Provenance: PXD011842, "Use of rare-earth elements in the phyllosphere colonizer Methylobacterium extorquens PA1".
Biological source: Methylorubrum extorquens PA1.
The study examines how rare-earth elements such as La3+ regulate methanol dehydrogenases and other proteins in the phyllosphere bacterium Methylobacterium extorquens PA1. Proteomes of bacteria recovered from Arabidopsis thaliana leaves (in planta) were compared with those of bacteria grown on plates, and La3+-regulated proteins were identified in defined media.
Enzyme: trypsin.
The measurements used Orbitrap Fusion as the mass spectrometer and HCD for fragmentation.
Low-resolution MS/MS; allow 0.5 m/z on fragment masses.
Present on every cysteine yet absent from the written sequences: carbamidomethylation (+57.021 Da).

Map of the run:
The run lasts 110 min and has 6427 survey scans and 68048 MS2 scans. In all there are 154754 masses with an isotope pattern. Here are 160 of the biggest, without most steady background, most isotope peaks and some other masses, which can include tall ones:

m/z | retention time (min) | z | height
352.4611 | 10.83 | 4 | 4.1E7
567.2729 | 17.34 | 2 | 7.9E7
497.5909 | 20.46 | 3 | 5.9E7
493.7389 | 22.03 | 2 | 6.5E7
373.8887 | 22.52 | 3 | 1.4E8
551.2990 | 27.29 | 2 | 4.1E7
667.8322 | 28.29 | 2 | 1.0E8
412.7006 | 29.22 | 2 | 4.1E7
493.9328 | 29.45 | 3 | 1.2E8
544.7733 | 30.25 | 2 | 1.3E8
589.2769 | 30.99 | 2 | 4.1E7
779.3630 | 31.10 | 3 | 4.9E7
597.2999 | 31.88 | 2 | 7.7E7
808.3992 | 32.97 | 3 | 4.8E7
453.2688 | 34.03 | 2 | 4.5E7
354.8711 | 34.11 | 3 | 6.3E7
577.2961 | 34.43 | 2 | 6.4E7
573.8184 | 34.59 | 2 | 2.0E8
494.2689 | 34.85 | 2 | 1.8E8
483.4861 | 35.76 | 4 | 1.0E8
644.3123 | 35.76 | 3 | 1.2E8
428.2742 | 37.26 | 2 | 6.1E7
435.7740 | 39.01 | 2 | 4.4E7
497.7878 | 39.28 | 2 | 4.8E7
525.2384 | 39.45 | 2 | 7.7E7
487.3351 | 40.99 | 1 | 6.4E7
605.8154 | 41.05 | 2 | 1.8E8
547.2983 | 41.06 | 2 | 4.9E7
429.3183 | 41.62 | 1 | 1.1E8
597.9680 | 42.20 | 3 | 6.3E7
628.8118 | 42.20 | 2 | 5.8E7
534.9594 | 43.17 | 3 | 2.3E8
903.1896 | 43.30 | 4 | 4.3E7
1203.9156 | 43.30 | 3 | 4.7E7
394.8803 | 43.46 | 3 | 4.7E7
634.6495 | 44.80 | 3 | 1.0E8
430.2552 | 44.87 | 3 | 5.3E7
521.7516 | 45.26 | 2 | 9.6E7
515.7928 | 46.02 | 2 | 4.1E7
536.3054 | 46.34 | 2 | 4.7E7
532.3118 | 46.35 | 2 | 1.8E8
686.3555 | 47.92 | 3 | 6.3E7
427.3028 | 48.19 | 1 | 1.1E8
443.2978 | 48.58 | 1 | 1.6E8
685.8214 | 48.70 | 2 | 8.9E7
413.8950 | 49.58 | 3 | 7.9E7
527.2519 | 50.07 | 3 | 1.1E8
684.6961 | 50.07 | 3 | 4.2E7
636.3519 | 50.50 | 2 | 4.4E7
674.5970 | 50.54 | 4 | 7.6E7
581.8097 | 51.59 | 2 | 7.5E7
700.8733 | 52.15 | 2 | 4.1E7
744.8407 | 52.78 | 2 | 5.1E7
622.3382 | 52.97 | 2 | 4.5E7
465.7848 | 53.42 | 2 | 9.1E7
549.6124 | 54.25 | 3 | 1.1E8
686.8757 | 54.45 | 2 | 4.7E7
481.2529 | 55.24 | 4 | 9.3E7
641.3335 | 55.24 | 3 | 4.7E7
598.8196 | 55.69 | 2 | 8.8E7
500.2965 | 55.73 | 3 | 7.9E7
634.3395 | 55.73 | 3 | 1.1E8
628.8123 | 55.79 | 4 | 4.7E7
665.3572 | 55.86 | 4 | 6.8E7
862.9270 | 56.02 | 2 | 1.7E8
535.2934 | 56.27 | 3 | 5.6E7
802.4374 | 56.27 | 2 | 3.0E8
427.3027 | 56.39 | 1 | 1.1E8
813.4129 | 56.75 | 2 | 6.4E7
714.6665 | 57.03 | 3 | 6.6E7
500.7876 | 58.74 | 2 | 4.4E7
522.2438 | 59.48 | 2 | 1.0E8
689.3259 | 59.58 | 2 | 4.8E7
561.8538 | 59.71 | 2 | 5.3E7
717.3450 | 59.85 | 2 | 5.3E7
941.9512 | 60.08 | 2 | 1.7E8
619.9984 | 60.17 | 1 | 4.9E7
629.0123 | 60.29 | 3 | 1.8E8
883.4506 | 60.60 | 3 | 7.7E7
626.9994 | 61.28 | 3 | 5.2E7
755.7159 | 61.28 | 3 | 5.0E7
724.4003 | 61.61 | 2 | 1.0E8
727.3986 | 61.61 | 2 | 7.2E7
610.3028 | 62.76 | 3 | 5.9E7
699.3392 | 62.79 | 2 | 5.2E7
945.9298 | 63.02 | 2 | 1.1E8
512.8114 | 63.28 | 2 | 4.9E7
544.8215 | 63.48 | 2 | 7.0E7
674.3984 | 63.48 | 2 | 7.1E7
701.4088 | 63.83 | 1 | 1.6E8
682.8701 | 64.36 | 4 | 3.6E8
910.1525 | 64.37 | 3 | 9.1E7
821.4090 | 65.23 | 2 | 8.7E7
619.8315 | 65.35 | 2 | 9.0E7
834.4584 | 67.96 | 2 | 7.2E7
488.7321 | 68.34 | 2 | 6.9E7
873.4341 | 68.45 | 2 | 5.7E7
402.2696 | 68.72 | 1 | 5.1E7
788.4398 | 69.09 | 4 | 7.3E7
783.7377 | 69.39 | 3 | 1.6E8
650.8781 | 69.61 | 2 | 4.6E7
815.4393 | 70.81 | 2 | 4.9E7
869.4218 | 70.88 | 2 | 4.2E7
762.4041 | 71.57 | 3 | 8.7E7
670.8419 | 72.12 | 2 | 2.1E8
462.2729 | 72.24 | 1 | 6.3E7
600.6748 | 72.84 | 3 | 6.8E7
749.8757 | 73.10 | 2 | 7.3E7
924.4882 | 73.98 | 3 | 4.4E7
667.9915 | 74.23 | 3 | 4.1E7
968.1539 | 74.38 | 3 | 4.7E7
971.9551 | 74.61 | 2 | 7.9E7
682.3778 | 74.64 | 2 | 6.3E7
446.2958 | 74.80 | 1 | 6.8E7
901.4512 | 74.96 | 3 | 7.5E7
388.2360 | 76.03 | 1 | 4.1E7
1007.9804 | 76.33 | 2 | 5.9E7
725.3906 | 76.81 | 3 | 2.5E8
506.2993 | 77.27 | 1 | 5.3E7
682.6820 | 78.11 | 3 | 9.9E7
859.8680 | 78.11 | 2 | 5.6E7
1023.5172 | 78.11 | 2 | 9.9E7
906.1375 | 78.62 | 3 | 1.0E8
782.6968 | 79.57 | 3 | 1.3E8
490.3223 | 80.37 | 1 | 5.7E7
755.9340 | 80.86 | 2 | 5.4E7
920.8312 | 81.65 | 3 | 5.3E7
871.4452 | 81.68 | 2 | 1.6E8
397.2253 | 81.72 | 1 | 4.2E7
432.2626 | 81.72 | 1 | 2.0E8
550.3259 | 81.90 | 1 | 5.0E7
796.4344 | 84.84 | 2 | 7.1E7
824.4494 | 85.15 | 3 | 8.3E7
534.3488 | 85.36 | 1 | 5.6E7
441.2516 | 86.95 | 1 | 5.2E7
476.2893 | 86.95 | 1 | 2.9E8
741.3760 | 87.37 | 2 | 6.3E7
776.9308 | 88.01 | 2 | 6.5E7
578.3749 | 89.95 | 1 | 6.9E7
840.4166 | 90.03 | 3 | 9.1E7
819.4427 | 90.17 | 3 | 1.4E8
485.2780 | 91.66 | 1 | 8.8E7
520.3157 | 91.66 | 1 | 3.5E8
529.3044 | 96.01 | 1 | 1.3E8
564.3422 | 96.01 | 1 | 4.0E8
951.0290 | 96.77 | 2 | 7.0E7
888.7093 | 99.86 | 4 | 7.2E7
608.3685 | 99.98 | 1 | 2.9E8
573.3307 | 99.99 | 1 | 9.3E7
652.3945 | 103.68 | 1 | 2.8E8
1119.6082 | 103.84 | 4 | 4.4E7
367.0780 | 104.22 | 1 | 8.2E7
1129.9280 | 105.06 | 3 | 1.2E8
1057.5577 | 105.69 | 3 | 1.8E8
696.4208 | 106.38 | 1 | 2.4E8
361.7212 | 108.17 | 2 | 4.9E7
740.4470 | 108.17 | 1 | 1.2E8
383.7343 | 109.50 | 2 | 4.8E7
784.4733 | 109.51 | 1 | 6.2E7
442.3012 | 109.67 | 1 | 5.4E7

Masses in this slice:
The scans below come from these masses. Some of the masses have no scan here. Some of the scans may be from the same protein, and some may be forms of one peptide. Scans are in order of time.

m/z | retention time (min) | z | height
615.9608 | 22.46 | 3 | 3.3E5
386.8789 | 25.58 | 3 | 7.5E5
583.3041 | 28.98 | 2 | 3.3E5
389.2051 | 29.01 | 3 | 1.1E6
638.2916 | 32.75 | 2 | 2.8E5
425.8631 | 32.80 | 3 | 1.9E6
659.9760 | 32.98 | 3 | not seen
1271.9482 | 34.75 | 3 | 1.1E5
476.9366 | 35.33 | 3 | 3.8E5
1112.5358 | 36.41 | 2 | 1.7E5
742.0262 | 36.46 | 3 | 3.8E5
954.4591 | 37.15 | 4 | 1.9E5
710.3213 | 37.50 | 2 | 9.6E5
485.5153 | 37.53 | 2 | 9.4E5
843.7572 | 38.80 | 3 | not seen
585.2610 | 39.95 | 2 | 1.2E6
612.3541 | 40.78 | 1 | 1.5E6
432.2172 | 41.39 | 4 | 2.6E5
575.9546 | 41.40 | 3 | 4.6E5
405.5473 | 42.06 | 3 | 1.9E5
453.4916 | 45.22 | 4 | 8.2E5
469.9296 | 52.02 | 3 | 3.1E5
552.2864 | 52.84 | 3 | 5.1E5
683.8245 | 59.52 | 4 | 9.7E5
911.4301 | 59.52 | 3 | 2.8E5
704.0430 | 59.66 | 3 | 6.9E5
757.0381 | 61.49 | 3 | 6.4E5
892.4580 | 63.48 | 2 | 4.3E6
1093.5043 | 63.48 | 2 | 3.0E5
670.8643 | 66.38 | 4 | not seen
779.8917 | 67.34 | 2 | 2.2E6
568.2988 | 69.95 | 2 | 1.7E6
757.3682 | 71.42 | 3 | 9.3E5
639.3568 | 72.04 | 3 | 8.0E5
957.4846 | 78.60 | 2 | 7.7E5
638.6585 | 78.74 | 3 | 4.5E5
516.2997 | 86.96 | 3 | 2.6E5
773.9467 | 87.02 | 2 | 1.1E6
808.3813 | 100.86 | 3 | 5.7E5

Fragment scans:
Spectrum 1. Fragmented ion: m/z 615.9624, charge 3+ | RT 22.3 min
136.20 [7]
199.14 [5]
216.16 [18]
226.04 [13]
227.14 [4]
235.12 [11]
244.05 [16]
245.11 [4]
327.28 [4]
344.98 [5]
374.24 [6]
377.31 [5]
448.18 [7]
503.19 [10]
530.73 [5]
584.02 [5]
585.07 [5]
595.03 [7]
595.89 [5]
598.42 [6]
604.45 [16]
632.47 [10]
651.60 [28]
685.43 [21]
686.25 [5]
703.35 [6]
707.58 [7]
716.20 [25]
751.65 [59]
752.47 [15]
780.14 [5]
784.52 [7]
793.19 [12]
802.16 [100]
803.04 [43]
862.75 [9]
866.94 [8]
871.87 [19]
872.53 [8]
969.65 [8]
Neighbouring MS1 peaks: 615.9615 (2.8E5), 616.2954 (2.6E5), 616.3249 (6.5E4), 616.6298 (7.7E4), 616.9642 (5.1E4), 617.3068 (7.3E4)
ID: NETAELRGGAGSAEEQAR
Confidence: very strong
Peak labels: a(2)+ (216.16) | b(2)-H2O+ (226.04) | b(2)+ (244.05) | b(3)-H2O+ (327.28) | y(3)+ (374.24) | y(4)+ (503.19) | y(12)++ (595.03) | y(5)+ (632.47) | y(13)++ (651.60) | y(6)-H2O+ (685.43) | y(6)-H2O+ isotope (686.25) | y(6)+ (703.35) | y(14)++ (716.20) | y(15)++ (751.65) | y(16)-H2O++ (793.19) | y(16)++ (802.16)

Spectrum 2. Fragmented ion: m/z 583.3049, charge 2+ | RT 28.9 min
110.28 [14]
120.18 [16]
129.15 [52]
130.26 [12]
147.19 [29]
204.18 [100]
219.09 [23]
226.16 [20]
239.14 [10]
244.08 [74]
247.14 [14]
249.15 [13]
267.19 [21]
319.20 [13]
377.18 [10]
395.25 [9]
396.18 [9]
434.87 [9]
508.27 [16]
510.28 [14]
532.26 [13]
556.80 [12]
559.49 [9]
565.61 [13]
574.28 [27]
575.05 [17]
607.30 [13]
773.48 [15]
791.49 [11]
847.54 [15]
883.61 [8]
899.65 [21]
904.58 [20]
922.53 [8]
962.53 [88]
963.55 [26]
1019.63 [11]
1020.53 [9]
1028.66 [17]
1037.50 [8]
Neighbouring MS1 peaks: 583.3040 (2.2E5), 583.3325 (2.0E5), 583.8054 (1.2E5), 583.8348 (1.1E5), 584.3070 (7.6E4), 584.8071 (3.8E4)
ID: FVERPFADGK
Confidence: very strong
Peak labels: y(1)-H2O+ (129.15) | y(1)+ (147.19) | y(2)+ (204.18) | b(2)+ (247.14) | y(3)+ (319.20) | b(4)+ (532.26) | p-H2O++ (574.28) | y(7)-NH3+ (773.48) | b(7)+ (847.54) | b(8)+ (962.53) | b(8)+ isotope (963.55) | b(9)+ (1019.63)

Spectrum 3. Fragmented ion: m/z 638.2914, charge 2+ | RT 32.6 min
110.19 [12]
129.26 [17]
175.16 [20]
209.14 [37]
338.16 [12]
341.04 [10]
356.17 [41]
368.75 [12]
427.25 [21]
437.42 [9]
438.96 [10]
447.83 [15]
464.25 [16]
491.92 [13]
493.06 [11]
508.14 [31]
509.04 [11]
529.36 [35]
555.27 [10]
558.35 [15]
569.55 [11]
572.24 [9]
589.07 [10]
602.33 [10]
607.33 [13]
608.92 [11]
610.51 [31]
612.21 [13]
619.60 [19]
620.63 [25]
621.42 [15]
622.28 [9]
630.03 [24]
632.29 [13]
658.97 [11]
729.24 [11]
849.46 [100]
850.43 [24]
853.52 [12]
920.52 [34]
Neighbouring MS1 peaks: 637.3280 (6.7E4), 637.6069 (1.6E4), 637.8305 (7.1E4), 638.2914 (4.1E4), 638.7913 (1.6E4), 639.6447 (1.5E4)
ID: FAHAPDEAFDR
Confidence: very strong
Peak labels: imm. H (110.19) | y(1)+ (175.16) | b(3)-H2O+ (338.16) | b(3)+ (356.17) | b(4)+ (427.25) | y(4)+ (508.14) | y(4)+ isotope (509.04) | y(9)++ (529.36) | y(7)+ (849.46) | y(7)+ isotope (850.43) | y(8)+ (920.52)

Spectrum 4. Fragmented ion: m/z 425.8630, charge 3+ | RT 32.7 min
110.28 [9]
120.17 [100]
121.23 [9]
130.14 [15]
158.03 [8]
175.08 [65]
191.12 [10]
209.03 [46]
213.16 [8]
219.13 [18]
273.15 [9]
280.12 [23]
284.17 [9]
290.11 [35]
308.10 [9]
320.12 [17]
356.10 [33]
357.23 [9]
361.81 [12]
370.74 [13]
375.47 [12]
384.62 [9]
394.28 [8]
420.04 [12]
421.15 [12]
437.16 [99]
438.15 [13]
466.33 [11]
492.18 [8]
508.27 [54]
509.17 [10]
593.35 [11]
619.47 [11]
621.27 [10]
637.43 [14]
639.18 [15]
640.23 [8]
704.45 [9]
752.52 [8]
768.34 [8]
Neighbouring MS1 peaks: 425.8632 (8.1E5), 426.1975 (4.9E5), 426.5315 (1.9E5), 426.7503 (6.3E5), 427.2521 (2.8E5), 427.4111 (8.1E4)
The same neutral mass as scan 3, at another charge and at about the same time. The peaks in common include that scan's b(3)+, y(1)+ and y(4)+.
ID: FAHAPDEAFDR
Confidence: very strong
Peak labels: imm. F (120.17) | y(1)-NH3+ (158.03) | y(1)+ (175.08) | a(2)+ (191.12) | b(2)+ or y(3)++ (219.13) | y(2)+ (290.11) | b(6)++ (320.12) | b(3)+ (356.10) | b(3)+ isotope (357.23) | b(7)++ (384.62) | y(3)+ (437.16) | y(3)+ isotope (438.15) | y(4)+ (508.27) | y(4)+ isotope (509.17) | b(6)-H2O+ (621.27) | b(6)+ (639.18) | b(6)+ isotope (640.23) | b(7)+ (768.34)

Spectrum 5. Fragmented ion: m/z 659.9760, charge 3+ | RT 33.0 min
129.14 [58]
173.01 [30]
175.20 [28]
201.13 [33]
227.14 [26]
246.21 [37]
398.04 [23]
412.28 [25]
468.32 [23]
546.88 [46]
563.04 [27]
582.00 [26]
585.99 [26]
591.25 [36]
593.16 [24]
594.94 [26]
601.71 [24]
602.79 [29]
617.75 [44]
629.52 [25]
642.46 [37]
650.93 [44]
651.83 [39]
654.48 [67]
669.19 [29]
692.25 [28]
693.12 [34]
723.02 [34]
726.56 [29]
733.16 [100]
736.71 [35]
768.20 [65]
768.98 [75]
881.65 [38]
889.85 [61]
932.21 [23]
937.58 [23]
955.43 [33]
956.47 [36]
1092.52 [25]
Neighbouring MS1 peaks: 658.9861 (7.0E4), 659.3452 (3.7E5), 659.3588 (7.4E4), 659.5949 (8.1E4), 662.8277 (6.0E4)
ID: VTNQAMQLHGGN(+0.98)GYTTER
Confidence: strong
Peak labels: a(2)+ (173.01) | y(1)+ (175.20) | b(2)+ (201.13) | y(10)++ (546.88) | y(5)+ (669.19) | y(6)+ (726.56) | y(13)++ (733.16) | b(14)++ (736.71) | y(14)++ (768.20) | y(16)++ (889.85) | y(9)+ (955.43) | y(10)+ (1092.52)

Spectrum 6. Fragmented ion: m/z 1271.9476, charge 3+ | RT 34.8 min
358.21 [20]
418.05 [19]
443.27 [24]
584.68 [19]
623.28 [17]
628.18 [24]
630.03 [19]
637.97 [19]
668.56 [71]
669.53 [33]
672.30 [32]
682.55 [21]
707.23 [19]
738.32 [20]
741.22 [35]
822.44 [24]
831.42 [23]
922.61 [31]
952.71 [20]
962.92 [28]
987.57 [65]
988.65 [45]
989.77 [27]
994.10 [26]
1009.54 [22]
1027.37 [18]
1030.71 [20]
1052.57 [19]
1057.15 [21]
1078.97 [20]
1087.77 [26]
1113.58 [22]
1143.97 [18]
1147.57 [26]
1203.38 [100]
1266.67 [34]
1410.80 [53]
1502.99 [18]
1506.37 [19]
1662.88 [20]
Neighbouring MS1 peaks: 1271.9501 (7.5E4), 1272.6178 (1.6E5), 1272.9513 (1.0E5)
ID: SQESSREVTTGSVNKAPSSNSGNVPAENPAYPQPAQK
Confidence: weak
Peak labels: y(4)+ (443.27) | y(6)+ (668.56) | y(6)+ isotope (669.53) | y(7)+ (831.42) | y(10)+ (1113.58) | b(23)-H2O++ (1143.97) | y(13)+ (1410.80) | y(16)-H2O+ (1662.88)

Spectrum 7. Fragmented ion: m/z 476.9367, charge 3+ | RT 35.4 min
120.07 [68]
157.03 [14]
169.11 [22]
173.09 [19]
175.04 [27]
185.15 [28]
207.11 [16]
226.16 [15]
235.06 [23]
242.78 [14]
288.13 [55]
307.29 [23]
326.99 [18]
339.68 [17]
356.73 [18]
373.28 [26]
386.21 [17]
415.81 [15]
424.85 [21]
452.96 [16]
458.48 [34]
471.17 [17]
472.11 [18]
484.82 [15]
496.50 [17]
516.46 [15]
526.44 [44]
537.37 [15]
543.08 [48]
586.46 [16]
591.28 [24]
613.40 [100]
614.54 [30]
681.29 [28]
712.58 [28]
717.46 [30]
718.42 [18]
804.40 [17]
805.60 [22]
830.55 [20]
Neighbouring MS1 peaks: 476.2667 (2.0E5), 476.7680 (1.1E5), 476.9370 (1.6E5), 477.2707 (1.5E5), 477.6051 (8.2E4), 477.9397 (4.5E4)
ID: ATTAPAGFVPVGGKR
Confidence: very strong
Peak labels: imm. F (120.07) | b(2)+ (173.09) | y(1)+ (175.04) | y(6)++ (307.29) | y(7)++ (356.73) | y(12)+++ (386.21) | y(9)++ (458.48) | p-H2O+++ (471.17) | y(5)+ (516.46) | b(12)-H2O++ (526.44) | y(11)++ (543.08) | y(6)+ (613.40) | y(6)+ isotope (614.54) | y(7)+ (712.58) | b(8)+ (717.46) | b(8)+ isotope (718.42)

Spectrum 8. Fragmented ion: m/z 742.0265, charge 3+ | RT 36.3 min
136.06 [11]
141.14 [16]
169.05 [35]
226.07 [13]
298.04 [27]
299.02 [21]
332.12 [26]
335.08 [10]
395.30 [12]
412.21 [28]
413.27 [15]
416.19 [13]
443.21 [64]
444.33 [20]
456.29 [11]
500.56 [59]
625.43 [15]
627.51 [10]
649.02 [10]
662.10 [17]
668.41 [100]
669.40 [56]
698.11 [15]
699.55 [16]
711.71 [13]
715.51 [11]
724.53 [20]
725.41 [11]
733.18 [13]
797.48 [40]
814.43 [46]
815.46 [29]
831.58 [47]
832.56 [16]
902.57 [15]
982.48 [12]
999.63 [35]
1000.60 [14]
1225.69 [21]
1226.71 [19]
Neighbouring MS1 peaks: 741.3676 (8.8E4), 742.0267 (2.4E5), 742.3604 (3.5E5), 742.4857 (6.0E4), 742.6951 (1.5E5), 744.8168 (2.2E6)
ID: APSSNSGNVPAENPAYPQPAQK
Confidence: strong
Peak labels: imm. Y (136.06) | a(2)+ (141.14) | b(2)+ (169.05) | y(6)++ (335.08) | y(4)+ (443.21) | y(4)+ isotope (444.33) | b(10)++ (456.29) | y(9)++ (500.56) | b(14)++ (662.10) | y(6)+ (668.41) | y(6)+ isotope (669.40) | b(8)+ (715.51) | b(9)-NH3+ (797.48) | b(9)+ (814.43) | b(9)+ isotope (815.46) | y(7)+ (831.58) | y(7)+ isotope (832.56) | y(8)+ (902.57) | b(11)+ (982.48) | y(9)+ (999.63) | y(9)+ isotope (1000.60) | b(13)+ (1225.69) | b(13)+ isotope (1226.71)

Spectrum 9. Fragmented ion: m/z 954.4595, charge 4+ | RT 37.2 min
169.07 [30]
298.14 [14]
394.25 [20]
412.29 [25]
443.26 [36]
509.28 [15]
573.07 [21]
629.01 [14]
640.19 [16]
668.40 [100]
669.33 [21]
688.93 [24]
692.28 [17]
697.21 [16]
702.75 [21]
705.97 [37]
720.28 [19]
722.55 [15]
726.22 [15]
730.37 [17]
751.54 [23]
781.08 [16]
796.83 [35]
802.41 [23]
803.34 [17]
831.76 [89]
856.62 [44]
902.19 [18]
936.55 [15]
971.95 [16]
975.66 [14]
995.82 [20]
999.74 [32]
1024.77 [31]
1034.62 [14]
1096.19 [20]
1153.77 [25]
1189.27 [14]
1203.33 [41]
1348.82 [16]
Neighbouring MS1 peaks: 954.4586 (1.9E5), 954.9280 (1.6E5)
ID: SQESSREVTTGSVNKAPSSN(+0.98)SGNVPAENPAYPQPAQK
Confidence: very weak
Other contenders: SQESSREVTTGSVN(+0.98)KAPSSNSGNVPAENPAYPQPAQK (very weak); SQESSREVTTGSVNKAPSSNSGN(+0.98)VPAENPAYPQPAQK (very weak); SQ(+0.98)ESSREVTTGSVNKAPSSNSGNVPAENPAYPQPAQK (very weak)
Peak labels for the first candidate: y(4)+ (443.26) | y(6)+ (668.40) | y(6)+ isotope (669.33) | y(13)++ (705.97) | b(24)+++ (802.41) | b(16)++ or y(7)+ (831.76) | b(29)+++ or y(29)+++ (971.95) | b(30)+++ (995.82) | y(9)+ (999.74) | b(20)++ (1024.77) | b(23)++ (1153.77) | b(24)++ (1203.33) | b(13)+ (1348.82)

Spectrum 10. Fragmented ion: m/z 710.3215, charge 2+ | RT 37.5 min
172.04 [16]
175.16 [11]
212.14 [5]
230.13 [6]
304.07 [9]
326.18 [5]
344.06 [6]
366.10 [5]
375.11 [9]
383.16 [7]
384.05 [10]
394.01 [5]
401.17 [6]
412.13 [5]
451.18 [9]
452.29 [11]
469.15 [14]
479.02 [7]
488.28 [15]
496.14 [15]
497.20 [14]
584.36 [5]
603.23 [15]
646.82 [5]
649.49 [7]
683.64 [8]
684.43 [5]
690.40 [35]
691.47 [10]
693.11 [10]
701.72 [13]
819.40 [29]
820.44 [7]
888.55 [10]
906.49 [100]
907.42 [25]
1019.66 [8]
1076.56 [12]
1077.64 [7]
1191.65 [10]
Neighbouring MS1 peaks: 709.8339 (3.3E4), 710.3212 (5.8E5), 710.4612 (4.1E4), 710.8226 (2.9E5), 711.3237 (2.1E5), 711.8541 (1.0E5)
ID: NGGDGLSESDLAER
Confidence: very strong
Peak labels: b(2)+ (172.04) | y(1)+ (175.16) | b(3)-NH3+ (212.14) | y(2)+ (304.07) | b(4)-H2O+ (326.18) | b(4)+ (344.06) | y(3)+ (375.11) | b(5)-H2O+ (383.16) | b(5)-NH3+ (384.05) | b(5)+ (401.17) | y(4)+ (488.28) | b(6)-H2O+ (496.14) | b(7)-NH3+ (584.36) | y(5)+ (603.23) | y(6)+ (690.40) | y(6)+ isotope (691.47) | y(7)+ (819.40) | y(7)+ isotope (820.44) | y(8)-H2O+ (888.55) | y(8)+ (906.49) | y(8)+ isotope (907.42) | y(9)+ (1019.66) | y(10)+ (1076.56) | y(10)+ isotope (1077.64) | y(11)+ (1191.65)

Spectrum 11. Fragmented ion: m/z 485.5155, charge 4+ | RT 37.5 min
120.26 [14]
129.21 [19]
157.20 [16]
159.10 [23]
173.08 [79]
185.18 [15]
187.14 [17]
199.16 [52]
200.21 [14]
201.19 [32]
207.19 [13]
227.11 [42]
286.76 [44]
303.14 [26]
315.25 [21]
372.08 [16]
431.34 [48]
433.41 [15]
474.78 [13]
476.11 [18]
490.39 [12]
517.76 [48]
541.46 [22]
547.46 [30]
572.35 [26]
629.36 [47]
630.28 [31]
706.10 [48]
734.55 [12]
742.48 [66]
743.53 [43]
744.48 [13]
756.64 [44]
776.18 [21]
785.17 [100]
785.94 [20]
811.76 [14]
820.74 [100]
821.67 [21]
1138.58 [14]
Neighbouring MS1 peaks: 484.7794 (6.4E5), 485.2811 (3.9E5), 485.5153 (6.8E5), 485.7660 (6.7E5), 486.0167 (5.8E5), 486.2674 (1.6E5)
ID: VSLAGTSYRPFDVDKRK
Confidence: strong
Peak labels: imm. F (120.26) | y(1)-H2O+ (129.21) | a(2)+ (159.10) | b(2)+ (187.14) | y(2)+ (303.14) | y(3)+ (431.34) | y(14)+++ (547.46) | y(11)++ (706.10) | y(12)++ (756.64) | y(13)++ (785.17) | y(14)++ (820.74)

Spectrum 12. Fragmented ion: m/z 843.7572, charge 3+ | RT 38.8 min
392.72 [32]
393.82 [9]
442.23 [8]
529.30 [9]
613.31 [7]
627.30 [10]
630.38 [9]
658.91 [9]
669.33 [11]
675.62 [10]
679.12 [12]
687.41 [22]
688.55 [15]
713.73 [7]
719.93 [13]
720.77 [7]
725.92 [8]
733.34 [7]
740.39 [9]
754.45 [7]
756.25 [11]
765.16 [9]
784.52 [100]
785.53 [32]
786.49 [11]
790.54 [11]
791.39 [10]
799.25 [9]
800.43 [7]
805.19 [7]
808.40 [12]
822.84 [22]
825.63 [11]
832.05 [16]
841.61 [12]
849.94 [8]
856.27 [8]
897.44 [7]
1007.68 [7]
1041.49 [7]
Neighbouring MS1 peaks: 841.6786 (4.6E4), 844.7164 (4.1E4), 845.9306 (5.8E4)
ID: ATASGEGLAGNKEGGSSASLPGTSPVAR
Confidence: strong
Peak labels: y(8)++ (392.72) | y(4)+ (442.23) | y(5)+ (529.30) | y(6)+ (630.38) | b(8)-H2O+ or y(7)-H2O+ (669.33) | y(7)+ (687.41) | b(9)-H2O+ (740.39) | y(8)+ (784.52) | y(8)+ isotope (785.53) | y(9)+ (897.44)

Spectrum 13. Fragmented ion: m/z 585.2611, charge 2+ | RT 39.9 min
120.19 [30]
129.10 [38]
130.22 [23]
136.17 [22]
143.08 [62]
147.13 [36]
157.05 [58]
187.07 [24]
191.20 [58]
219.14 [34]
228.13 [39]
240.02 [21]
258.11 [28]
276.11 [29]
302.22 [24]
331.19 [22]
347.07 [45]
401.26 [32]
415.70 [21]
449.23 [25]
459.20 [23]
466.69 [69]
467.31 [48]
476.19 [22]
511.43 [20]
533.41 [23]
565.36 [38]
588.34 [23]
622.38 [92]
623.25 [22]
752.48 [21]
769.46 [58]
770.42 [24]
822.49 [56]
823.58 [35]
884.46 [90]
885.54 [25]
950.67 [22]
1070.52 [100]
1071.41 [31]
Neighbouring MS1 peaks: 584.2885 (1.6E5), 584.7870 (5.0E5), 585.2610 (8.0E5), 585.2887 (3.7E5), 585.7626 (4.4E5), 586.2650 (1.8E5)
ID: VGEDFGSMAEK
Confidence: very strong
Peak labels: imm. F (120.19) | a(2)+ or y(1)-H2O+ (129.10) | y(1)+ (147.13) | b(2)+ (157.05) | a(3)+ or y(2)-H2O+ (258.11) | y(2)+ (276.11) | b(4)+ (401.26) | y(5)+ (565.36) | y(6)+ (622.38) | y(6)+ isotope (623.25) | y(7)-NH3+ (752.48) | y(7)+ (769.46) | y(7)+ isotope (770.42) | y(8)+ (884.46) | y(8)+ isotope (885.54) | y(10)+ (1070.52) | y(10)+ isotope (1071.41)

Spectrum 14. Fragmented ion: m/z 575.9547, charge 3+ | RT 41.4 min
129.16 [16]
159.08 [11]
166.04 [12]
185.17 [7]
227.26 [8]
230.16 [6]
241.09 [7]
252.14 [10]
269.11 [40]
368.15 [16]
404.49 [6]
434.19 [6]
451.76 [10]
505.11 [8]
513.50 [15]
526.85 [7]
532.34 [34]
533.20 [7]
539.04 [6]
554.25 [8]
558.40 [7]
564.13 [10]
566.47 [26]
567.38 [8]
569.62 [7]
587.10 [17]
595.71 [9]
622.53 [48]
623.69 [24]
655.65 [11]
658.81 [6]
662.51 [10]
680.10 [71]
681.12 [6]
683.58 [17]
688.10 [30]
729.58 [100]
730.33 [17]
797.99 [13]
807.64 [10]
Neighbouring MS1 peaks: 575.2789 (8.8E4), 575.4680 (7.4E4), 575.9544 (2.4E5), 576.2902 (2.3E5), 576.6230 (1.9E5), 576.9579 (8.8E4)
ID: MHVDAFPSNPIGERR
Confidence: very strong
Peak labels: y(2)++ (166.04) | a(2)+ (241.09) | b(2)+ (269.11) | b(3)+ (368.15) | b(8)-H2O++ (434.19) | y(9)++ (513.50) | y(14)+++ (532.34) | b(5)+ (554.25) | y(10)++ (587.10) | y(11)++ (622.53) | y(12)++ (680.10) | y(13)++ (729.58) | y(14)++ (797.99)

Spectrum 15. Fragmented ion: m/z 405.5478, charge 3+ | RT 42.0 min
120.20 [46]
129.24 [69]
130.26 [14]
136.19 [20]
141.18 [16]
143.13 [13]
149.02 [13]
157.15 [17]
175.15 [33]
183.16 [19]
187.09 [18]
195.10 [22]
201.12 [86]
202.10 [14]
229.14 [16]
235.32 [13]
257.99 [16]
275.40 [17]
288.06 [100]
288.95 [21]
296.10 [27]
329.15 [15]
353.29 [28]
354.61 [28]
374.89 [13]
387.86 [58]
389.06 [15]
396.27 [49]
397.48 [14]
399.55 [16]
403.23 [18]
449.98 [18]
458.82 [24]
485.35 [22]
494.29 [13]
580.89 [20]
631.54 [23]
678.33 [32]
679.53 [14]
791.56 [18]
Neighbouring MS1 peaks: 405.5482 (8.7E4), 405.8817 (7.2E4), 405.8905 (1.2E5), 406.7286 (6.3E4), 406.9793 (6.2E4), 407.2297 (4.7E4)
ID: GATGHLGAFDLR
Confidence: very strong
Peak labels: imm. F (120.20) | b(2)+ (129.24) | y(1)-H2O+ (157.15) | y(1)+ (175.15) | y(2)+ (288.06) | y(7)++ (396.27) | y(3)+ (403.23) | y(6)+ (678.33) | y(6)+ isotope (679.53) | y(7)+ (791.56)

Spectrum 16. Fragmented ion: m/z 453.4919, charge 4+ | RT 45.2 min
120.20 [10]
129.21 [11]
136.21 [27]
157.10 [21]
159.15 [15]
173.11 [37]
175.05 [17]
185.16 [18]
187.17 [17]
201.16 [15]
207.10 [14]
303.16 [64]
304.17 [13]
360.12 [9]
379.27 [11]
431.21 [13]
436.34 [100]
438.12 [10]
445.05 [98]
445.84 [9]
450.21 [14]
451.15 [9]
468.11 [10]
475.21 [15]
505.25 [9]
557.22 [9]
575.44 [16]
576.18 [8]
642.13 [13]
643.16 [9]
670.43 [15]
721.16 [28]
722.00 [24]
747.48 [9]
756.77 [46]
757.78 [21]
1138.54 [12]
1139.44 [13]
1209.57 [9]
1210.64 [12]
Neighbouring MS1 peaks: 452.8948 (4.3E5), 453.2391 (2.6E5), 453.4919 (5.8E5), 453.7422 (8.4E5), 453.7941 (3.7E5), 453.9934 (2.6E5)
Relative to scan 11, this peptide measures about 128.09 Da lighter. The peaks in common include scan 11's b(2)+. Shifted by that mass, divided by the ion's charge: scan 11's y(2)+ to 175.05 (y(1)+ here), y(3)+ to 303.16 (y(2)+ here), y(11)++ to 642.13 (y(10)++ here), y(13)++ to 721.16 (y(12)++ here), y(14)++ to 756.77 (y(13)++ here).
ID: VSLAGTSYRPFDVDKR
Confidence: very strong
Peak labels: imm. F (120.20) | imm. Y (136.21) | y(1)-H2O+ (157.10) | a(2)+ (159.15) | y(1)+ (175.05) | b(2)+ (187.17) | y(2)+ (303.16) | b(9)++ (468.11) | y(10)++ (642.13) | y(12)++ (721.16) | y(13)-H2O++ (747.48) | y(13)++ (756.77)

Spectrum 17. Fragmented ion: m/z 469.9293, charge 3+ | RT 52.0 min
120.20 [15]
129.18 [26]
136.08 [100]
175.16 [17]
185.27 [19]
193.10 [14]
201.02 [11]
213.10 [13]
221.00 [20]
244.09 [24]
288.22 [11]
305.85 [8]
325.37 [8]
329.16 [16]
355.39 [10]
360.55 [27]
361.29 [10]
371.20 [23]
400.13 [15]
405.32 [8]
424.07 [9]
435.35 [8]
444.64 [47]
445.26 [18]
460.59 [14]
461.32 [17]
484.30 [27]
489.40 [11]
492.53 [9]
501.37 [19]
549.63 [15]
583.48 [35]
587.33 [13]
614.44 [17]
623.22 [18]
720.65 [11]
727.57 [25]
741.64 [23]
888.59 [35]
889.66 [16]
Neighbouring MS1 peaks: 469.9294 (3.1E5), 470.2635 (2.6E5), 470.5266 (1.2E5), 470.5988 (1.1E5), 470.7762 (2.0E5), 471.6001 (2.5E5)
ID: YGEGLPAHVLPVR
Confidence: very strong
Peak labels: imm. Y (136.08) | y(1)+ (175.16) | a(2)+ (193.10) | b(2)+ (221.00) | y(3)+ (371.20) | y(8)++ (444.64) | y(4)+ (484.30) | y(9)++ (501.37) | y(5)+ (583.48) | y(8)+ (888.59) | y(8)+ isotope (889.66)

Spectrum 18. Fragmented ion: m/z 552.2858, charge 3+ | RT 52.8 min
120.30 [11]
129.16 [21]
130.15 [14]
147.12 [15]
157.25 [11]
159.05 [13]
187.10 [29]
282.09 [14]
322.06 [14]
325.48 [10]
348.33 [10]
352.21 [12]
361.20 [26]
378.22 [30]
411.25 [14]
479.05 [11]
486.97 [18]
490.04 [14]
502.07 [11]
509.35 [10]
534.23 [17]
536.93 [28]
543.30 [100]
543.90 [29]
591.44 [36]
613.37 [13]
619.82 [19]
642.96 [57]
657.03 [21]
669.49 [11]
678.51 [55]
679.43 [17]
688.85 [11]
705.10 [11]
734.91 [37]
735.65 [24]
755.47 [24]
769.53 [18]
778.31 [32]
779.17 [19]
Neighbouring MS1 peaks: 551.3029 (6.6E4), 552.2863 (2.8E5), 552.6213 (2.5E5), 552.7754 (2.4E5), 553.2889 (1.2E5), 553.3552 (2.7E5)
Compared with scan 16, the neutral mass is about 156.10 Da lighter. The peaks in common include scan 16's b(2)+. Shifted by that mass, divided by the ion's charge: that scan's y(2)+ to 147.12 (y(1)+ here), y(12)++ to 642.96 (y(11)++ here), y(13)++ to 678.51 (y(12)++ here).
ID: VSLAGTSYRPFDVDK
Confidence: very strong
Peak labels: imm. F (120.30) | y(1)-H2O+ (129.16) | y(1)+ (147.12) | a(2)+ (159.05) | b(2)+ (187.10) | b(3)-H2O+ (282.09) | y(3)+ (361.20) | y(11)++ (642.96) | y(12)++ (678.51) | y(13)++ (734.91) | y(14)++ (778.31)

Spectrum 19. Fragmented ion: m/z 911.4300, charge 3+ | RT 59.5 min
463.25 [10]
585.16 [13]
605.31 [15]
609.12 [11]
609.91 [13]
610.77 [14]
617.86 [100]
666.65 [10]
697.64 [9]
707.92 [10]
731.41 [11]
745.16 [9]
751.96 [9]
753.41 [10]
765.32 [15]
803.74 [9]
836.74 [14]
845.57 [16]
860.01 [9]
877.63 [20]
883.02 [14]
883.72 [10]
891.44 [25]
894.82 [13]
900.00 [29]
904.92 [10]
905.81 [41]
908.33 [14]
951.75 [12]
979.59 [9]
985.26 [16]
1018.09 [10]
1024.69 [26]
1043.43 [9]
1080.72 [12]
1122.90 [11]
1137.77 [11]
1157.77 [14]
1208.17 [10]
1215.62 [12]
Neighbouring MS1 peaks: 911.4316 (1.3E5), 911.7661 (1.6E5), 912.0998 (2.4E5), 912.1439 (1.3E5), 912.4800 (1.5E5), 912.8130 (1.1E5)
ID: FRGPGTDLTVGLADDHEWCGGATTAK
Confidence: strong
Peak labels: y(7)+ (605.31) | b(7)+ (731.41) | y(8)+ (765.32) | b(17)++ (891.44) | y(17)++ (894.82) | p-H2O+++ (905.81) | y(10)+ (1080.72)

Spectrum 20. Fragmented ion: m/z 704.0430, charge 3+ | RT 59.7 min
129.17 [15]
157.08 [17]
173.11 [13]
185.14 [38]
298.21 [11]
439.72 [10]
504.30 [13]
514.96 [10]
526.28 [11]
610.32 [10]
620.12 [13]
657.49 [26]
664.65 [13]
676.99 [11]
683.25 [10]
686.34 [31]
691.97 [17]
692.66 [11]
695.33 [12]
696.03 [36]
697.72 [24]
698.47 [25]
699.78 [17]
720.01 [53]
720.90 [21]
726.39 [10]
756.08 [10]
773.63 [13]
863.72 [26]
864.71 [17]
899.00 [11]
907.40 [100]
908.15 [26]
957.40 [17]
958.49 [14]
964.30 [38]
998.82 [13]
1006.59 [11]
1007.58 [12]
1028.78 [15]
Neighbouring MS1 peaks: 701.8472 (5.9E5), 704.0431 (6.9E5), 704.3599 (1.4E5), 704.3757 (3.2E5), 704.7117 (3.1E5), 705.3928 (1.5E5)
ID: LAISGDDPSLLAGQDPSKVAR
Confidence: strong
Peak labels: a(2)+ or y(1)-H2O+ (157.08) | y(3)++ (173.11) | b(2)+ (185.14) | b(3)+ (298.21) | y(10)++ (514.96) | y(6)+ (657.49) | p-H2O+++ (698.47) | y(14)++ (720.01) | y(17)++ (863.72) | y(18)++ (907.40) | y(9)+ (957.40) | y(10)+ (1028.78)

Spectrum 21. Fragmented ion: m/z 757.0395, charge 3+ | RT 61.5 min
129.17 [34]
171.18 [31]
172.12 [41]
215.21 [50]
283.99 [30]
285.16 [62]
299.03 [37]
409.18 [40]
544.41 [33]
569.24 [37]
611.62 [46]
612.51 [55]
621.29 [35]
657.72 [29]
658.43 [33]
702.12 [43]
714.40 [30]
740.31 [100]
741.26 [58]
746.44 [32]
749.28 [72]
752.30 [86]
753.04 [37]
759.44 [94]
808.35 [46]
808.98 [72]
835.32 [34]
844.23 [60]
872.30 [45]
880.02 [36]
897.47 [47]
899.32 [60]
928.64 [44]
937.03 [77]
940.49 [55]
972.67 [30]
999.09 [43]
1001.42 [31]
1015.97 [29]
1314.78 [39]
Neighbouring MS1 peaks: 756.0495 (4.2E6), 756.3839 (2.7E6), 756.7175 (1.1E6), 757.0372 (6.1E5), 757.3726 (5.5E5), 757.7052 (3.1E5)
ID: NGIVCNANIPTEEVFTTPHR
Confidence: strong
Peak labels: b(2)+ (172.12) | b(3)+ (285.16) | y(3)+ (409.18) | b(5)+ (544.41) | y(11)++ (657.72) | b(6)+ (658.43)

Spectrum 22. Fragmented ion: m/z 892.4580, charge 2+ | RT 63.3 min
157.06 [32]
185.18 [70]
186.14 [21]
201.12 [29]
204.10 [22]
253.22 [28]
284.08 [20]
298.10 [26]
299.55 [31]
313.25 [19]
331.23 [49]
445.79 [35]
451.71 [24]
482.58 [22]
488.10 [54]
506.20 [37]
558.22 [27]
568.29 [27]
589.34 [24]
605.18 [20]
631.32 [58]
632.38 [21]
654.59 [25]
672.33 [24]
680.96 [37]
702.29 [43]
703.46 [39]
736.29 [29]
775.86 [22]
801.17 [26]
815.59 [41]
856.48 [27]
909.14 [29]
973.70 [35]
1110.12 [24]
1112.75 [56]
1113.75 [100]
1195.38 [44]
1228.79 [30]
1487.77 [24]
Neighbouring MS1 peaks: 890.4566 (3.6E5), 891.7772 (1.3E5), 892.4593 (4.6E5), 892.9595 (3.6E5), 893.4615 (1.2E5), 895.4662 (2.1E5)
Compared with scan 20, this peptide measures about 326.21 Da lighter. Shared peaks include scan 20's b(2)+ and b(3)+. Moved by the same mass: scan 20's y(6)+ to 331.23 (y(3)+ here), y(9)+ to 631.32 (y(6)+ here), y(10)+ to 702.29 (y(7)+ here).
ID: LAISGDDPSLLAGQDPSK
Confidence: very strong
Peak labels: a(2)+ (157.06) | b(2)+ (185.18) | b(3)+ (298.10) | y(3)-H2O+ (313.25) | y(3)+ (331.23) | y(6)+ (631.32) | y(6)+ isotope (632.38) | b(7)-H2O+ (654.59) | b(7)+ (672.33) | y(7)+ (702.29) | y(8)+ (815.59) | b(9)+ (856.48) | y(11)+ (1112.75)

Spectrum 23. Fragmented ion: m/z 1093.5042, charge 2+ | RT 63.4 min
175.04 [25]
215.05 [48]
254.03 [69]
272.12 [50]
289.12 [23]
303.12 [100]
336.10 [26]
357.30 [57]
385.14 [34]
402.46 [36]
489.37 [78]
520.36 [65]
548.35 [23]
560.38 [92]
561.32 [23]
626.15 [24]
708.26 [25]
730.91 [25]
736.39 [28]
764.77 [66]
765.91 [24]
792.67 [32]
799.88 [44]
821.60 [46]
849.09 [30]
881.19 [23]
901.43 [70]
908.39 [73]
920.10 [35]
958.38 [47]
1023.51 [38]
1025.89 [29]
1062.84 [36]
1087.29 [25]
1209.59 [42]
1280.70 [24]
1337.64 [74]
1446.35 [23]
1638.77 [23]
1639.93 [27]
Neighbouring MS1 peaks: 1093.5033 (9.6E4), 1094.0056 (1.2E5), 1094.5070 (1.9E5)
ID: LTGLYGDEGADADSGGFASVQR
Confidence: very strong
Peak labels: y(1)+ (175.04) | b(2)+ (215.05) | b(3)-H2O+ (254.03) | b(3)+ (272.12) | y(2)+ (303.12) | a(4)+ (357.30) | b(4)+ (385.14) | y(3)+ (402.46) | y(4)+ (489.37) | a(5)+ (520.36) | b(5)+ (548.35) | y(5)+ (560.38) | y(5)+ isotope (561.32) | y(8)+ (821.60) | y(18)++ (901.43) | y(9)+ (908.39) | y(19)++ (958.38) | y(10)+ (1023.51) | y(12)+ (1209.59) | y(13)+ (1280.70) | y(14)+ (1337.64) | y(17)+ (1638.77) | y(17)+ isotope (1639.93)

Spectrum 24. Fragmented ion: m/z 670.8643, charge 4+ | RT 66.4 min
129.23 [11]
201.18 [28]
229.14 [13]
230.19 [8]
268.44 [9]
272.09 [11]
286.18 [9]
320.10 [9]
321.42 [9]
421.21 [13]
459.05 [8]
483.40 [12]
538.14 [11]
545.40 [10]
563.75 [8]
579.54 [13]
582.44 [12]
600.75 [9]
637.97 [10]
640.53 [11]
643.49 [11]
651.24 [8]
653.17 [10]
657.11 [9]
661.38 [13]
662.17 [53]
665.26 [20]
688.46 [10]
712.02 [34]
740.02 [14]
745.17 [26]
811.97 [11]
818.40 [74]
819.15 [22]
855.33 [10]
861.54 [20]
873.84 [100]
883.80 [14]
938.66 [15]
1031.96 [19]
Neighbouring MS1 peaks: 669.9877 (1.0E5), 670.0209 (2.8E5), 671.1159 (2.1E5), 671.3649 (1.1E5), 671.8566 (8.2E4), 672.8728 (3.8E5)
ID: VEGYVASTKPLSYQGTLIDDIRVR
Confidence: strong
Peak labels: a(2)+ (201.18) | b(2)+ (229.14) | b(3)+ (286.18) | a(4)+ (421.21) | y(10)++ (579.54) | y(11)++ (643.49) | b(7)-H2O+ or y(18)+++ (688.46) | y(19)+++ (712.02) | y(22)+++ (818.40) | y(15)++ (873.84) | y(18)++ (1031.96)

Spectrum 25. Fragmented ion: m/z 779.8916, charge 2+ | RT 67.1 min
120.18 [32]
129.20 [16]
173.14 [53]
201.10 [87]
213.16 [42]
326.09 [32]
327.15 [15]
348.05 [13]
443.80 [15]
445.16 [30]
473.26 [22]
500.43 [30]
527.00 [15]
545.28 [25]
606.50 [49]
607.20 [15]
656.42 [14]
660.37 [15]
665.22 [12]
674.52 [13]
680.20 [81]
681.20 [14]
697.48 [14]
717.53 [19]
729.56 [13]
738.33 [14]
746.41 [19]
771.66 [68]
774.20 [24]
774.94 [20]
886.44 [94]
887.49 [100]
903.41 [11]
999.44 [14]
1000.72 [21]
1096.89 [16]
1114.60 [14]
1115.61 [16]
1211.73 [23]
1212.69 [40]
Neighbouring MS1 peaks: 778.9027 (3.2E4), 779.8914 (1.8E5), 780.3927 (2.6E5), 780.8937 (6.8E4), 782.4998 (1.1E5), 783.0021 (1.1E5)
ID: TVFPDLPEDEAVAR
Confidence: very strong
Peak labels: imm. F (120.18) | a(2)+ (173.14) | b(2)+ (201.10) | b(3)+ (348.05) | y(8)++ (443.80) | b(4)+ (445.16) | y(9)++ (500.43) | y(5)+ (545.28) | y(11)++ (606.50) | y(6)+ (660.37) | y(12)++ (680.20) | y(13)++ (729.56) | p-NH3++ (771.66) | y(8)+ (886.44) | y(9)+ (999.44) | y(10)+ (1114.60) | y(11)+ (1211.73)

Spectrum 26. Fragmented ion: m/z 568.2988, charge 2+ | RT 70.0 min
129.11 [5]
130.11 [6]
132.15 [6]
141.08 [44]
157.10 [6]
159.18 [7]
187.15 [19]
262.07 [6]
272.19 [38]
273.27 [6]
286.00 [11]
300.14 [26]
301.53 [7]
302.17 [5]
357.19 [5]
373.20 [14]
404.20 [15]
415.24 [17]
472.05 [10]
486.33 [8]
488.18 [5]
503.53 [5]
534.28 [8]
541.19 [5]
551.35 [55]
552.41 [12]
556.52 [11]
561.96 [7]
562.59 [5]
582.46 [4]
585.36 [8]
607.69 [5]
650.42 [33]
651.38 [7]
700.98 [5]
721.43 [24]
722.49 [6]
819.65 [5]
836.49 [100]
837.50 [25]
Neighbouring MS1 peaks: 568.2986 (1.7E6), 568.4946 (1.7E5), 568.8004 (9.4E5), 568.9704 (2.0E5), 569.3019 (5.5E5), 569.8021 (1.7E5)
ID: LWDAVFAASR
Confidence: very strong
Peak labels: y(1)-H2O+ (157.10) | imm. W (159.18) | y(2)+ (262.07) | a(2)+ (272.19) | b(2)+ (300.14) | y(4)+ (404.20) | b(3)+ (415.24) | b(4)+ (486.33) | y(5)-NH3+ (534.28) | y(5)+ (551.35) | y(5)+ isotope (552.41) | b(5)+ (585.36) | y(6)+ (650.42) | y(6)+ isotope (651.38) | y(7)+ (721.43) | y(7)+ isotope (722.49) | y(8)+ (836.49) | y(8)+ isotope (837.50)

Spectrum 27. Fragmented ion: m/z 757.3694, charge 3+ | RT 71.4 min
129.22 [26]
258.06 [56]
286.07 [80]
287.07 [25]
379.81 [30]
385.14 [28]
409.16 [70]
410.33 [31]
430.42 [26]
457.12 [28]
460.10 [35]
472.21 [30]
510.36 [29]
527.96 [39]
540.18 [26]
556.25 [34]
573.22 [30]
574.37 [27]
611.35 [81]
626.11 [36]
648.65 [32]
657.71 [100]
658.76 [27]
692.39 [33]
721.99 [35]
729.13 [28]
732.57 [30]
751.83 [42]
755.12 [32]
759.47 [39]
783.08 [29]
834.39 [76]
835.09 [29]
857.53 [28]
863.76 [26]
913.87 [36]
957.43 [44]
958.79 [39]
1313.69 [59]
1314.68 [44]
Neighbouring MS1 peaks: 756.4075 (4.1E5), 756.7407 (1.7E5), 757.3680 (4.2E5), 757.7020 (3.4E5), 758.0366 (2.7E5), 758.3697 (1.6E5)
ID: N(+0.98)GIVCNANIPTEEVFTTPHR
Confidence: strong
Peak labels: a(3)+ (258.06) | b(3)+ (286.07) | y(6)++ (379.81) | b(4)+ (385.14) | y(3)+ (409.16) | y(4)+ (510.36) | b(10)++ (527.96) | y(5)+ (611.35) | y(11)++ (657.71) | y(7)+ (857.53) | y(15)++ (863.76) | b(9)+ (957.43) | y(11)+ (1313.69) | y(11)+ isotope (1314.68)

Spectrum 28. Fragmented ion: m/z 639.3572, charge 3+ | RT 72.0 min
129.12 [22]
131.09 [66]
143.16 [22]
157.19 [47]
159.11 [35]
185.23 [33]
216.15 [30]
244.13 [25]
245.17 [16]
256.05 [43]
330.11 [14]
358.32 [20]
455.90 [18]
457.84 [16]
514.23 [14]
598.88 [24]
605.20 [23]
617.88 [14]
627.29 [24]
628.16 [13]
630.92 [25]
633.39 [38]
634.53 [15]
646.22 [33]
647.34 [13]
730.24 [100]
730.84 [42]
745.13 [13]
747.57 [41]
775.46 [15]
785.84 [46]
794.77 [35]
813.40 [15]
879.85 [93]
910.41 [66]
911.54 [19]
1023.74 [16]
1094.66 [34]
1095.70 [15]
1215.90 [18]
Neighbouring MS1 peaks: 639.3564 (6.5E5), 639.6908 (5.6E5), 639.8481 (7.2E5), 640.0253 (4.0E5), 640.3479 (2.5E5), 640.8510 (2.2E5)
ID: SAGLEPFLVVKEPGTFPK
Confidence: strong
Peak labels: y(1)-H2O+ (129.12) | a(2)+ (131.09) | b(2)+ (159.11) | b(3)+ (216.15) | y(2)+ (244.13) | b(9)++ (457.84) | y(11)-H2O++ (598.88) | b(12)-H2O++ or b(12)-NH3++ (627.29) | p-H2O+++ (633.39) | y(6)+ (646.22) | y(6)+ isotope (647.34) | y(13)++ (730.24) | y(7)+ (775.46) | y(14)++ (794.77) | y(16)++ (879.85)

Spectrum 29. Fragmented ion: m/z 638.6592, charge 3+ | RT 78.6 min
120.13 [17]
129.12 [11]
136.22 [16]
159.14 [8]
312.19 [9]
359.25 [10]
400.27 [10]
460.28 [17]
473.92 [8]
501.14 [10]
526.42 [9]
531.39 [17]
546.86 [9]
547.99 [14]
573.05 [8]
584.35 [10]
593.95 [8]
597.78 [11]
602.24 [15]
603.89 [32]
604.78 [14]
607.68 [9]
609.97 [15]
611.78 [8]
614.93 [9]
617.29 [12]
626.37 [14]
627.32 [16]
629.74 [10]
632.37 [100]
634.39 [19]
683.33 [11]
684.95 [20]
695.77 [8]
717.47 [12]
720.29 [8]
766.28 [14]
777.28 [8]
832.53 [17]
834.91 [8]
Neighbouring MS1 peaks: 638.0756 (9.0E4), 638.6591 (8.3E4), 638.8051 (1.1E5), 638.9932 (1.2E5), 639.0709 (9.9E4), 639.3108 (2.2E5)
ID: AGASLVTTFYADDAATLAR
Confidence: very strong
Peak labels: imm. F (120.13) | b(2)+ (129.12) | imm. Y (136.22) | y(3)+ (359.25) | b(5)+ (400.27) | y(4)+ (460.28) | y(5)+ (531.39) | y(6)-H2O+ (584.35) | y(11)++ (607.68) | p-H2O+++ (632.37) | b(14)-H2O++ or b(8)-H2O+ (683.33) | y(7)+ (717.47) | y(8)+ (832.53) | b(17)++ (834.91)

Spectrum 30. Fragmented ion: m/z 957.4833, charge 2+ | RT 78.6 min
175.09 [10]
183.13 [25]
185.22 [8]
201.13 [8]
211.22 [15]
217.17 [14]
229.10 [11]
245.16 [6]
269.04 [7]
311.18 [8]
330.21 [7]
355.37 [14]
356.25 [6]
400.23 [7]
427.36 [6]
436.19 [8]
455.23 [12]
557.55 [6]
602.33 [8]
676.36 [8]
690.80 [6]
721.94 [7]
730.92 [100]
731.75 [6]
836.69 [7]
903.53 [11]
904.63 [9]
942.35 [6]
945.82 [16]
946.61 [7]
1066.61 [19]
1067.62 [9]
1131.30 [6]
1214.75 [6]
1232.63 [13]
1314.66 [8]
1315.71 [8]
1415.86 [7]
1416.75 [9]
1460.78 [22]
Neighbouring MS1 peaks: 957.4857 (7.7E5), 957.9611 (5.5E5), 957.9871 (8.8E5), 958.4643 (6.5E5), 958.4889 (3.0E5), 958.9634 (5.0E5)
ID: AGASLVTTFYADDAATLAR
Confidence: strong
Peak labels: y(1)+ (175.09) | b(3)-NH3+ (183.13) | y(2)-NH3+ (229.10) | b(4)-H2O+ (269.04) | b(5)+ (400.23) | y(6)+ (602.33) | y(9)+ (903.53) | y(10)+ (1066.61) | y(10)+ isotope (1067.62) | y(12)+ (1314.66) | y(12)+ isotope (1315.71) | y(13)+ (1415.86)

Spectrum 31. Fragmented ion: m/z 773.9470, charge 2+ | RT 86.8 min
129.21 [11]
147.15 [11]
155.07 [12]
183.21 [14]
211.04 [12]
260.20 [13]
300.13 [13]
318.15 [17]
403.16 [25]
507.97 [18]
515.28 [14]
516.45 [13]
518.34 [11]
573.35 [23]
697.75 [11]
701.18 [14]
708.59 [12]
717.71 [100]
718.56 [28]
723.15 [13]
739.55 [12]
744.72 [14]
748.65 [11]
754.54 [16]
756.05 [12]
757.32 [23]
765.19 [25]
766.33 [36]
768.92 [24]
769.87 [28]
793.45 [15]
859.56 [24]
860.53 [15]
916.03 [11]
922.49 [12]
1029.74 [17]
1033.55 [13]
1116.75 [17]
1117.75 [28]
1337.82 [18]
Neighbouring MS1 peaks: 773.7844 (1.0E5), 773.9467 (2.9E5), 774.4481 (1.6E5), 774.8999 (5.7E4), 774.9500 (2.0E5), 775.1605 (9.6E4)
ID: LPGYSGLSASVLAALK
Confidence: very strong
Peak labels: y(1)-H2O+ (129.21) | y(1)+ (147.15) | a(2)+ (183.21) | b(2)+ (211.04) | y(2)+ (260.20) | a(4)+ (403.16) | y(5)+ (515.28) | b(5)+ (518.34) | y(15)-H2O++ (708.59) | y(15)++ (717.71) | y(8)-H2O+ (754.54) | b(8)-H2O+ (757.32) | p-H2O++ (765.19) | y(9)+ (859.56) | y(9)+ isotope (860.53) | y(11)+ (1029.74) | y(12)+ (1116.75)

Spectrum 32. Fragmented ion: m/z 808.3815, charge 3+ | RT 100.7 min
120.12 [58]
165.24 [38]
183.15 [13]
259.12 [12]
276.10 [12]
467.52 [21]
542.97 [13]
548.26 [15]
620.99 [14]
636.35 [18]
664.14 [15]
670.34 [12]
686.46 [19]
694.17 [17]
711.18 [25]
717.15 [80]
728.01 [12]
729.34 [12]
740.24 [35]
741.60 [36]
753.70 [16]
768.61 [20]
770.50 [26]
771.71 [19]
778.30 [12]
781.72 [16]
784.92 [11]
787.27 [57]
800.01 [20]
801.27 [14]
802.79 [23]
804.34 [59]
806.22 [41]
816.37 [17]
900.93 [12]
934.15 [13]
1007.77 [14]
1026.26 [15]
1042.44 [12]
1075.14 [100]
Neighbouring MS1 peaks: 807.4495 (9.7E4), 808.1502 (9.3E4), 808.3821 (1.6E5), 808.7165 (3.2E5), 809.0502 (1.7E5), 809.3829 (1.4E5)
ID: FQPGETWVTFSDLVMHGAMGGR
Confidence: weak
Peak labels: imm. F (120.12) | b(2)-NH3+ (259.12) | b(2)+ (276.10) | y(6)+ (548.26) | y(20)+++ (717.15) | y(14)++ (740.24) | b(14)++ (804.34) | y(8)+ (816.37) | y(19)++ (1026.26)

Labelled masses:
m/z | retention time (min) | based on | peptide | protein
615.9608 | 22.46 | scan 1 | NETAELRGGAGSAEEQAR | 3-deoxy-D-manno-oct-2-ulosonic acid (Kdo) hydroxylase (A0A2N9AJ37)
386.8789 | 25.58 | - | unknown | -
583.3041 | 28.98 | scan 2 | FVERPFADGK | 3-deoxy-D-manno-oct-2-ulosonic acid (Kdo) hydroxylase (A0A2N9AJ37)
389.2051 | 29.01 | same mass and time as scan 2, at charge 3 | FVERPFADGK | 3-deoxy-D-manno-oct-2-ulosonic acid (Kdo) hydroxylase (A0A2N9AJ37)
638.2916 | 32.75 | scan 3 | FAHAPDEAFDR | Aminopeptidase (A0A2N9ANG4)
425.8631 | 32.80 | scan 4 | FAHAPDEAFDR | Aminopeptidase (A0A2N9ANG4)
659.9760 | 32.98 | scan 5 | VTNQAMQLHGGN(+0.98)GYTTER | Acyl-CoA dehydrogenase (A0A1S1P1A2)
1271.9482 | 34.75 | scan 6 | SQESSREVTTGSVNKAPSSNSGNVPAENPAYPQPAQK (uncertain) | Uncharacterized protein (A0A2N9AUQ4), if the peptide is right
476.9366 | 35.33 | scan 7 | ATTAPAGFVPVGGKR | 4Fe-4S binding protein (A0AAX3WPI5)
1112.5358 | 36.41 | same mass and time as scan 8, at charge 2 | APSSNSGNVPAENPAYPQPAQK | Uncharacterized protein (A0A2N9AUQ4)
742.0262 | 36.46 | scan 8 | APSSNSGNVPAENPAYPQPAQK | Uncharacterized protein (A0A2N9AUQ4)
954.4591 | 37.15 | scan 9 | SQESSREVTTGSVNKAPSSN(+0.98)SGNVPAENPAYPQPAQK (only a guess) | Uncharacterized protein (A0A2N9AUQ4), if the peptide is right
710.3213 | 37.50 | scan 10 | NGGDGLSESDLAER | Aminopeptidase (A0A2N9ANG4)
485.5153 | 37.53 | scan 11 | VSLAGTSYRPFDVDKRK | 3-deoxy-D-manno-oct-2-ulosonic acid (Kdo) hydroxylase (A0A2N9AJ37)
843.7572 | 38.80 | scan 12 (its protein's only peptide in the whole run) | ATASGEGLAGNKEGGSSASLPGTSPVAR | Tetratricopeptide repeat protein (A0AAX3WJ57) (rests on one peptide)
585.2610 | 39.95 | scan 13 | VGEDFGSMAEK | 3-deoxy-D-manno-oct-2-ulosonic acid (Kdo) hydroxylase (A0A2N9AJ37)
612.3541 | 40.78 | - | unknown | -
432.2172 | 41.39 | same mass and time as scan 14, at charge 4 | MHVDAFPSNPIGERR | 3-deoxy-D-manno-oct-2-ulosonic acid (Kdo) hydroxylase (A0A2N9AJ37)
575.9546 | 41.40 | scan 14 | MHVDAFPSNPIGERR | 3-deoxy-D-manno-oct-2-ulosonic acid (Kdo) hydroxylase (A0A2N9AJ37)
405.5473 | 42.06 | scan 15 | GATGHLGAFDLR | 4Fe-4S binding protein (A0AAX3WPI5)
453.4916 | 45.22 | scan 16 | VSLAGTSYRPFDVDKR | 3-deoxy-D-manno-oct-2-ulosonic acid (Kdo) hydroxylase (A0A2N9AJ37)
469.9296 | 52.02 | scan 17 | YGEGLPAHVLPVR | 4Fe-4S binding protein (A0AAX3WPI5)
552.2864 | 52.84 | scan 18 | VSLAGTSYRPFDVDK | 3-deoxy-D-manno-oct-2-ulosonic acid (Kdo) hydroxylase (A0A2N9AJ37)
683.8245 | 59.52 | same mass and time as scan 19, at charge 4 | FRGPGTDLTVGLADDHEWCGGATTAK | Aminopeptidase (A0A2N9ANG4)
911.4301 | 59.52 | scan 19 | FRGPGTDLTVGLADDHEWCGGATTAK | Aminopeptidase (A0A2N9ANG4)
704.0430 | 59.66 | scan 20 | LAISGDDPSLLAGQDPSKVAR | Aminopeptidase (A0A2N9ANG4)
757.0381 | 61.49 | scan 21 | NGIVCNANIPTEEVFTTPHR | Aminopeptidase (A0A2N9ANG4)
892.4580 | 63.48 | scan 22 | LAISGDDPSLLAGQDPSK | Aminopeptidase (A0A2N9ANG4)
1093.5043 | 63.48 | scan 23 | LTGLYGDEGADADSGGFASVQR | Acyl-CoA dehydrogenase (A0A1S1P1A2)
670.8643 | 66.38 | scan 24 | VEGYVASTKPLSYQGTLIDDIRVR | Aminopeptidase (A0A2N9ANG4)
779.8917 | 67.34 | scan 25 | TVFPDLPEDEAVAR | Aminopeptidase (A0A2N9ANG4)
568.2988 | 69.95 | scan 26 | LWDAVFAASR | Aminopeptidase (A0A2N9ANG4)
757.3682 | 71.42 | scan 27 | N(+0.98)GIVCNANIPTEEVFTTPHR | Aminopeptidase (A0A2N9ANG4)
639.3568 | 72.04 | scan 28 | SAGLEPFLVVKEPGTFPK | Acyl-CoA dehydrogenase (A0A1S1P1A2)
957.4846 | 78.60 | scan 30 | AGASLVTTFYADDAATLAR | a variant or close relative of Aminopeptidase (A0A2N9ANG4)
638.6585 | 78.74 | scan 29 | AGASLVTTFYADDAATLAR | a variant or close relative of Aminopeptidase (A0A2N9ANG4)
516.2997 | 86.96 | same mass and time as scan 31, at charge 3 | LPGYSGLSASVLAALK | 3-deoxy-D-manno-oct-2-ulosonic acid (Kdo) hydroxylase (A0A2N9AJ37)
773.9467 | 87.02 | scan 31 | LPGYSGLSASVLAALK | 3-deoxy-D-manno-oct-2-ulosonic acid (Kdo) hydroxylase (A0A2N9AJ37)
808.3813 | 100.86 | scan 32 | FQPGETWVTFSDLVMHGAMGGR (uncertain) | 3-deoxy-D-manno-oct-2-ulosonic acid (Kdo) hydroxylase (A0A2N9AJ37), if the peptide is right

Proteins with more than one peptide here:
- Scans 1, 2, 11, 13, 14, 16, 18 and 31: 8 peptides of 3-deoxy-D-manno-oct-2-ulosonic acid (Kdo) hydroxylase (TK0001_0757, A0A2N9AJ37, Methylorubrum extorquens). These scans cover residues 74-83, 91-108, 135-151, 161-175, 194-204 and 209-224 of its 317 residues. Scan 32 may belong here too.
- Scans 3, 4, 10, 19, 20, 21, 22, 24, 25, 26, 27, 29 and 30: 10 peptides of Aminopeptidase (TK0001_2231, A0A2N9ANG4, Methylorubrum extorquens) or of its close relatives.
- Scans 5, 23 and 28: 3 peptides of Acyl-CoA dehydrogenase (BK022_22685, A0A1S1P1A2, Methylorubrum extorquens). These scans cover residues 193-210, 243-264 and 357-374 of its 408 residues.
- Scans 7, 15 and 17: 3 peptides of 4Fe-4S binding protein (KEC54_01815, A0AAX3WPI5, Methylorubrum extorquens). These scans cover residues 160-171, 359-371 and 457-471 of its 665 residues.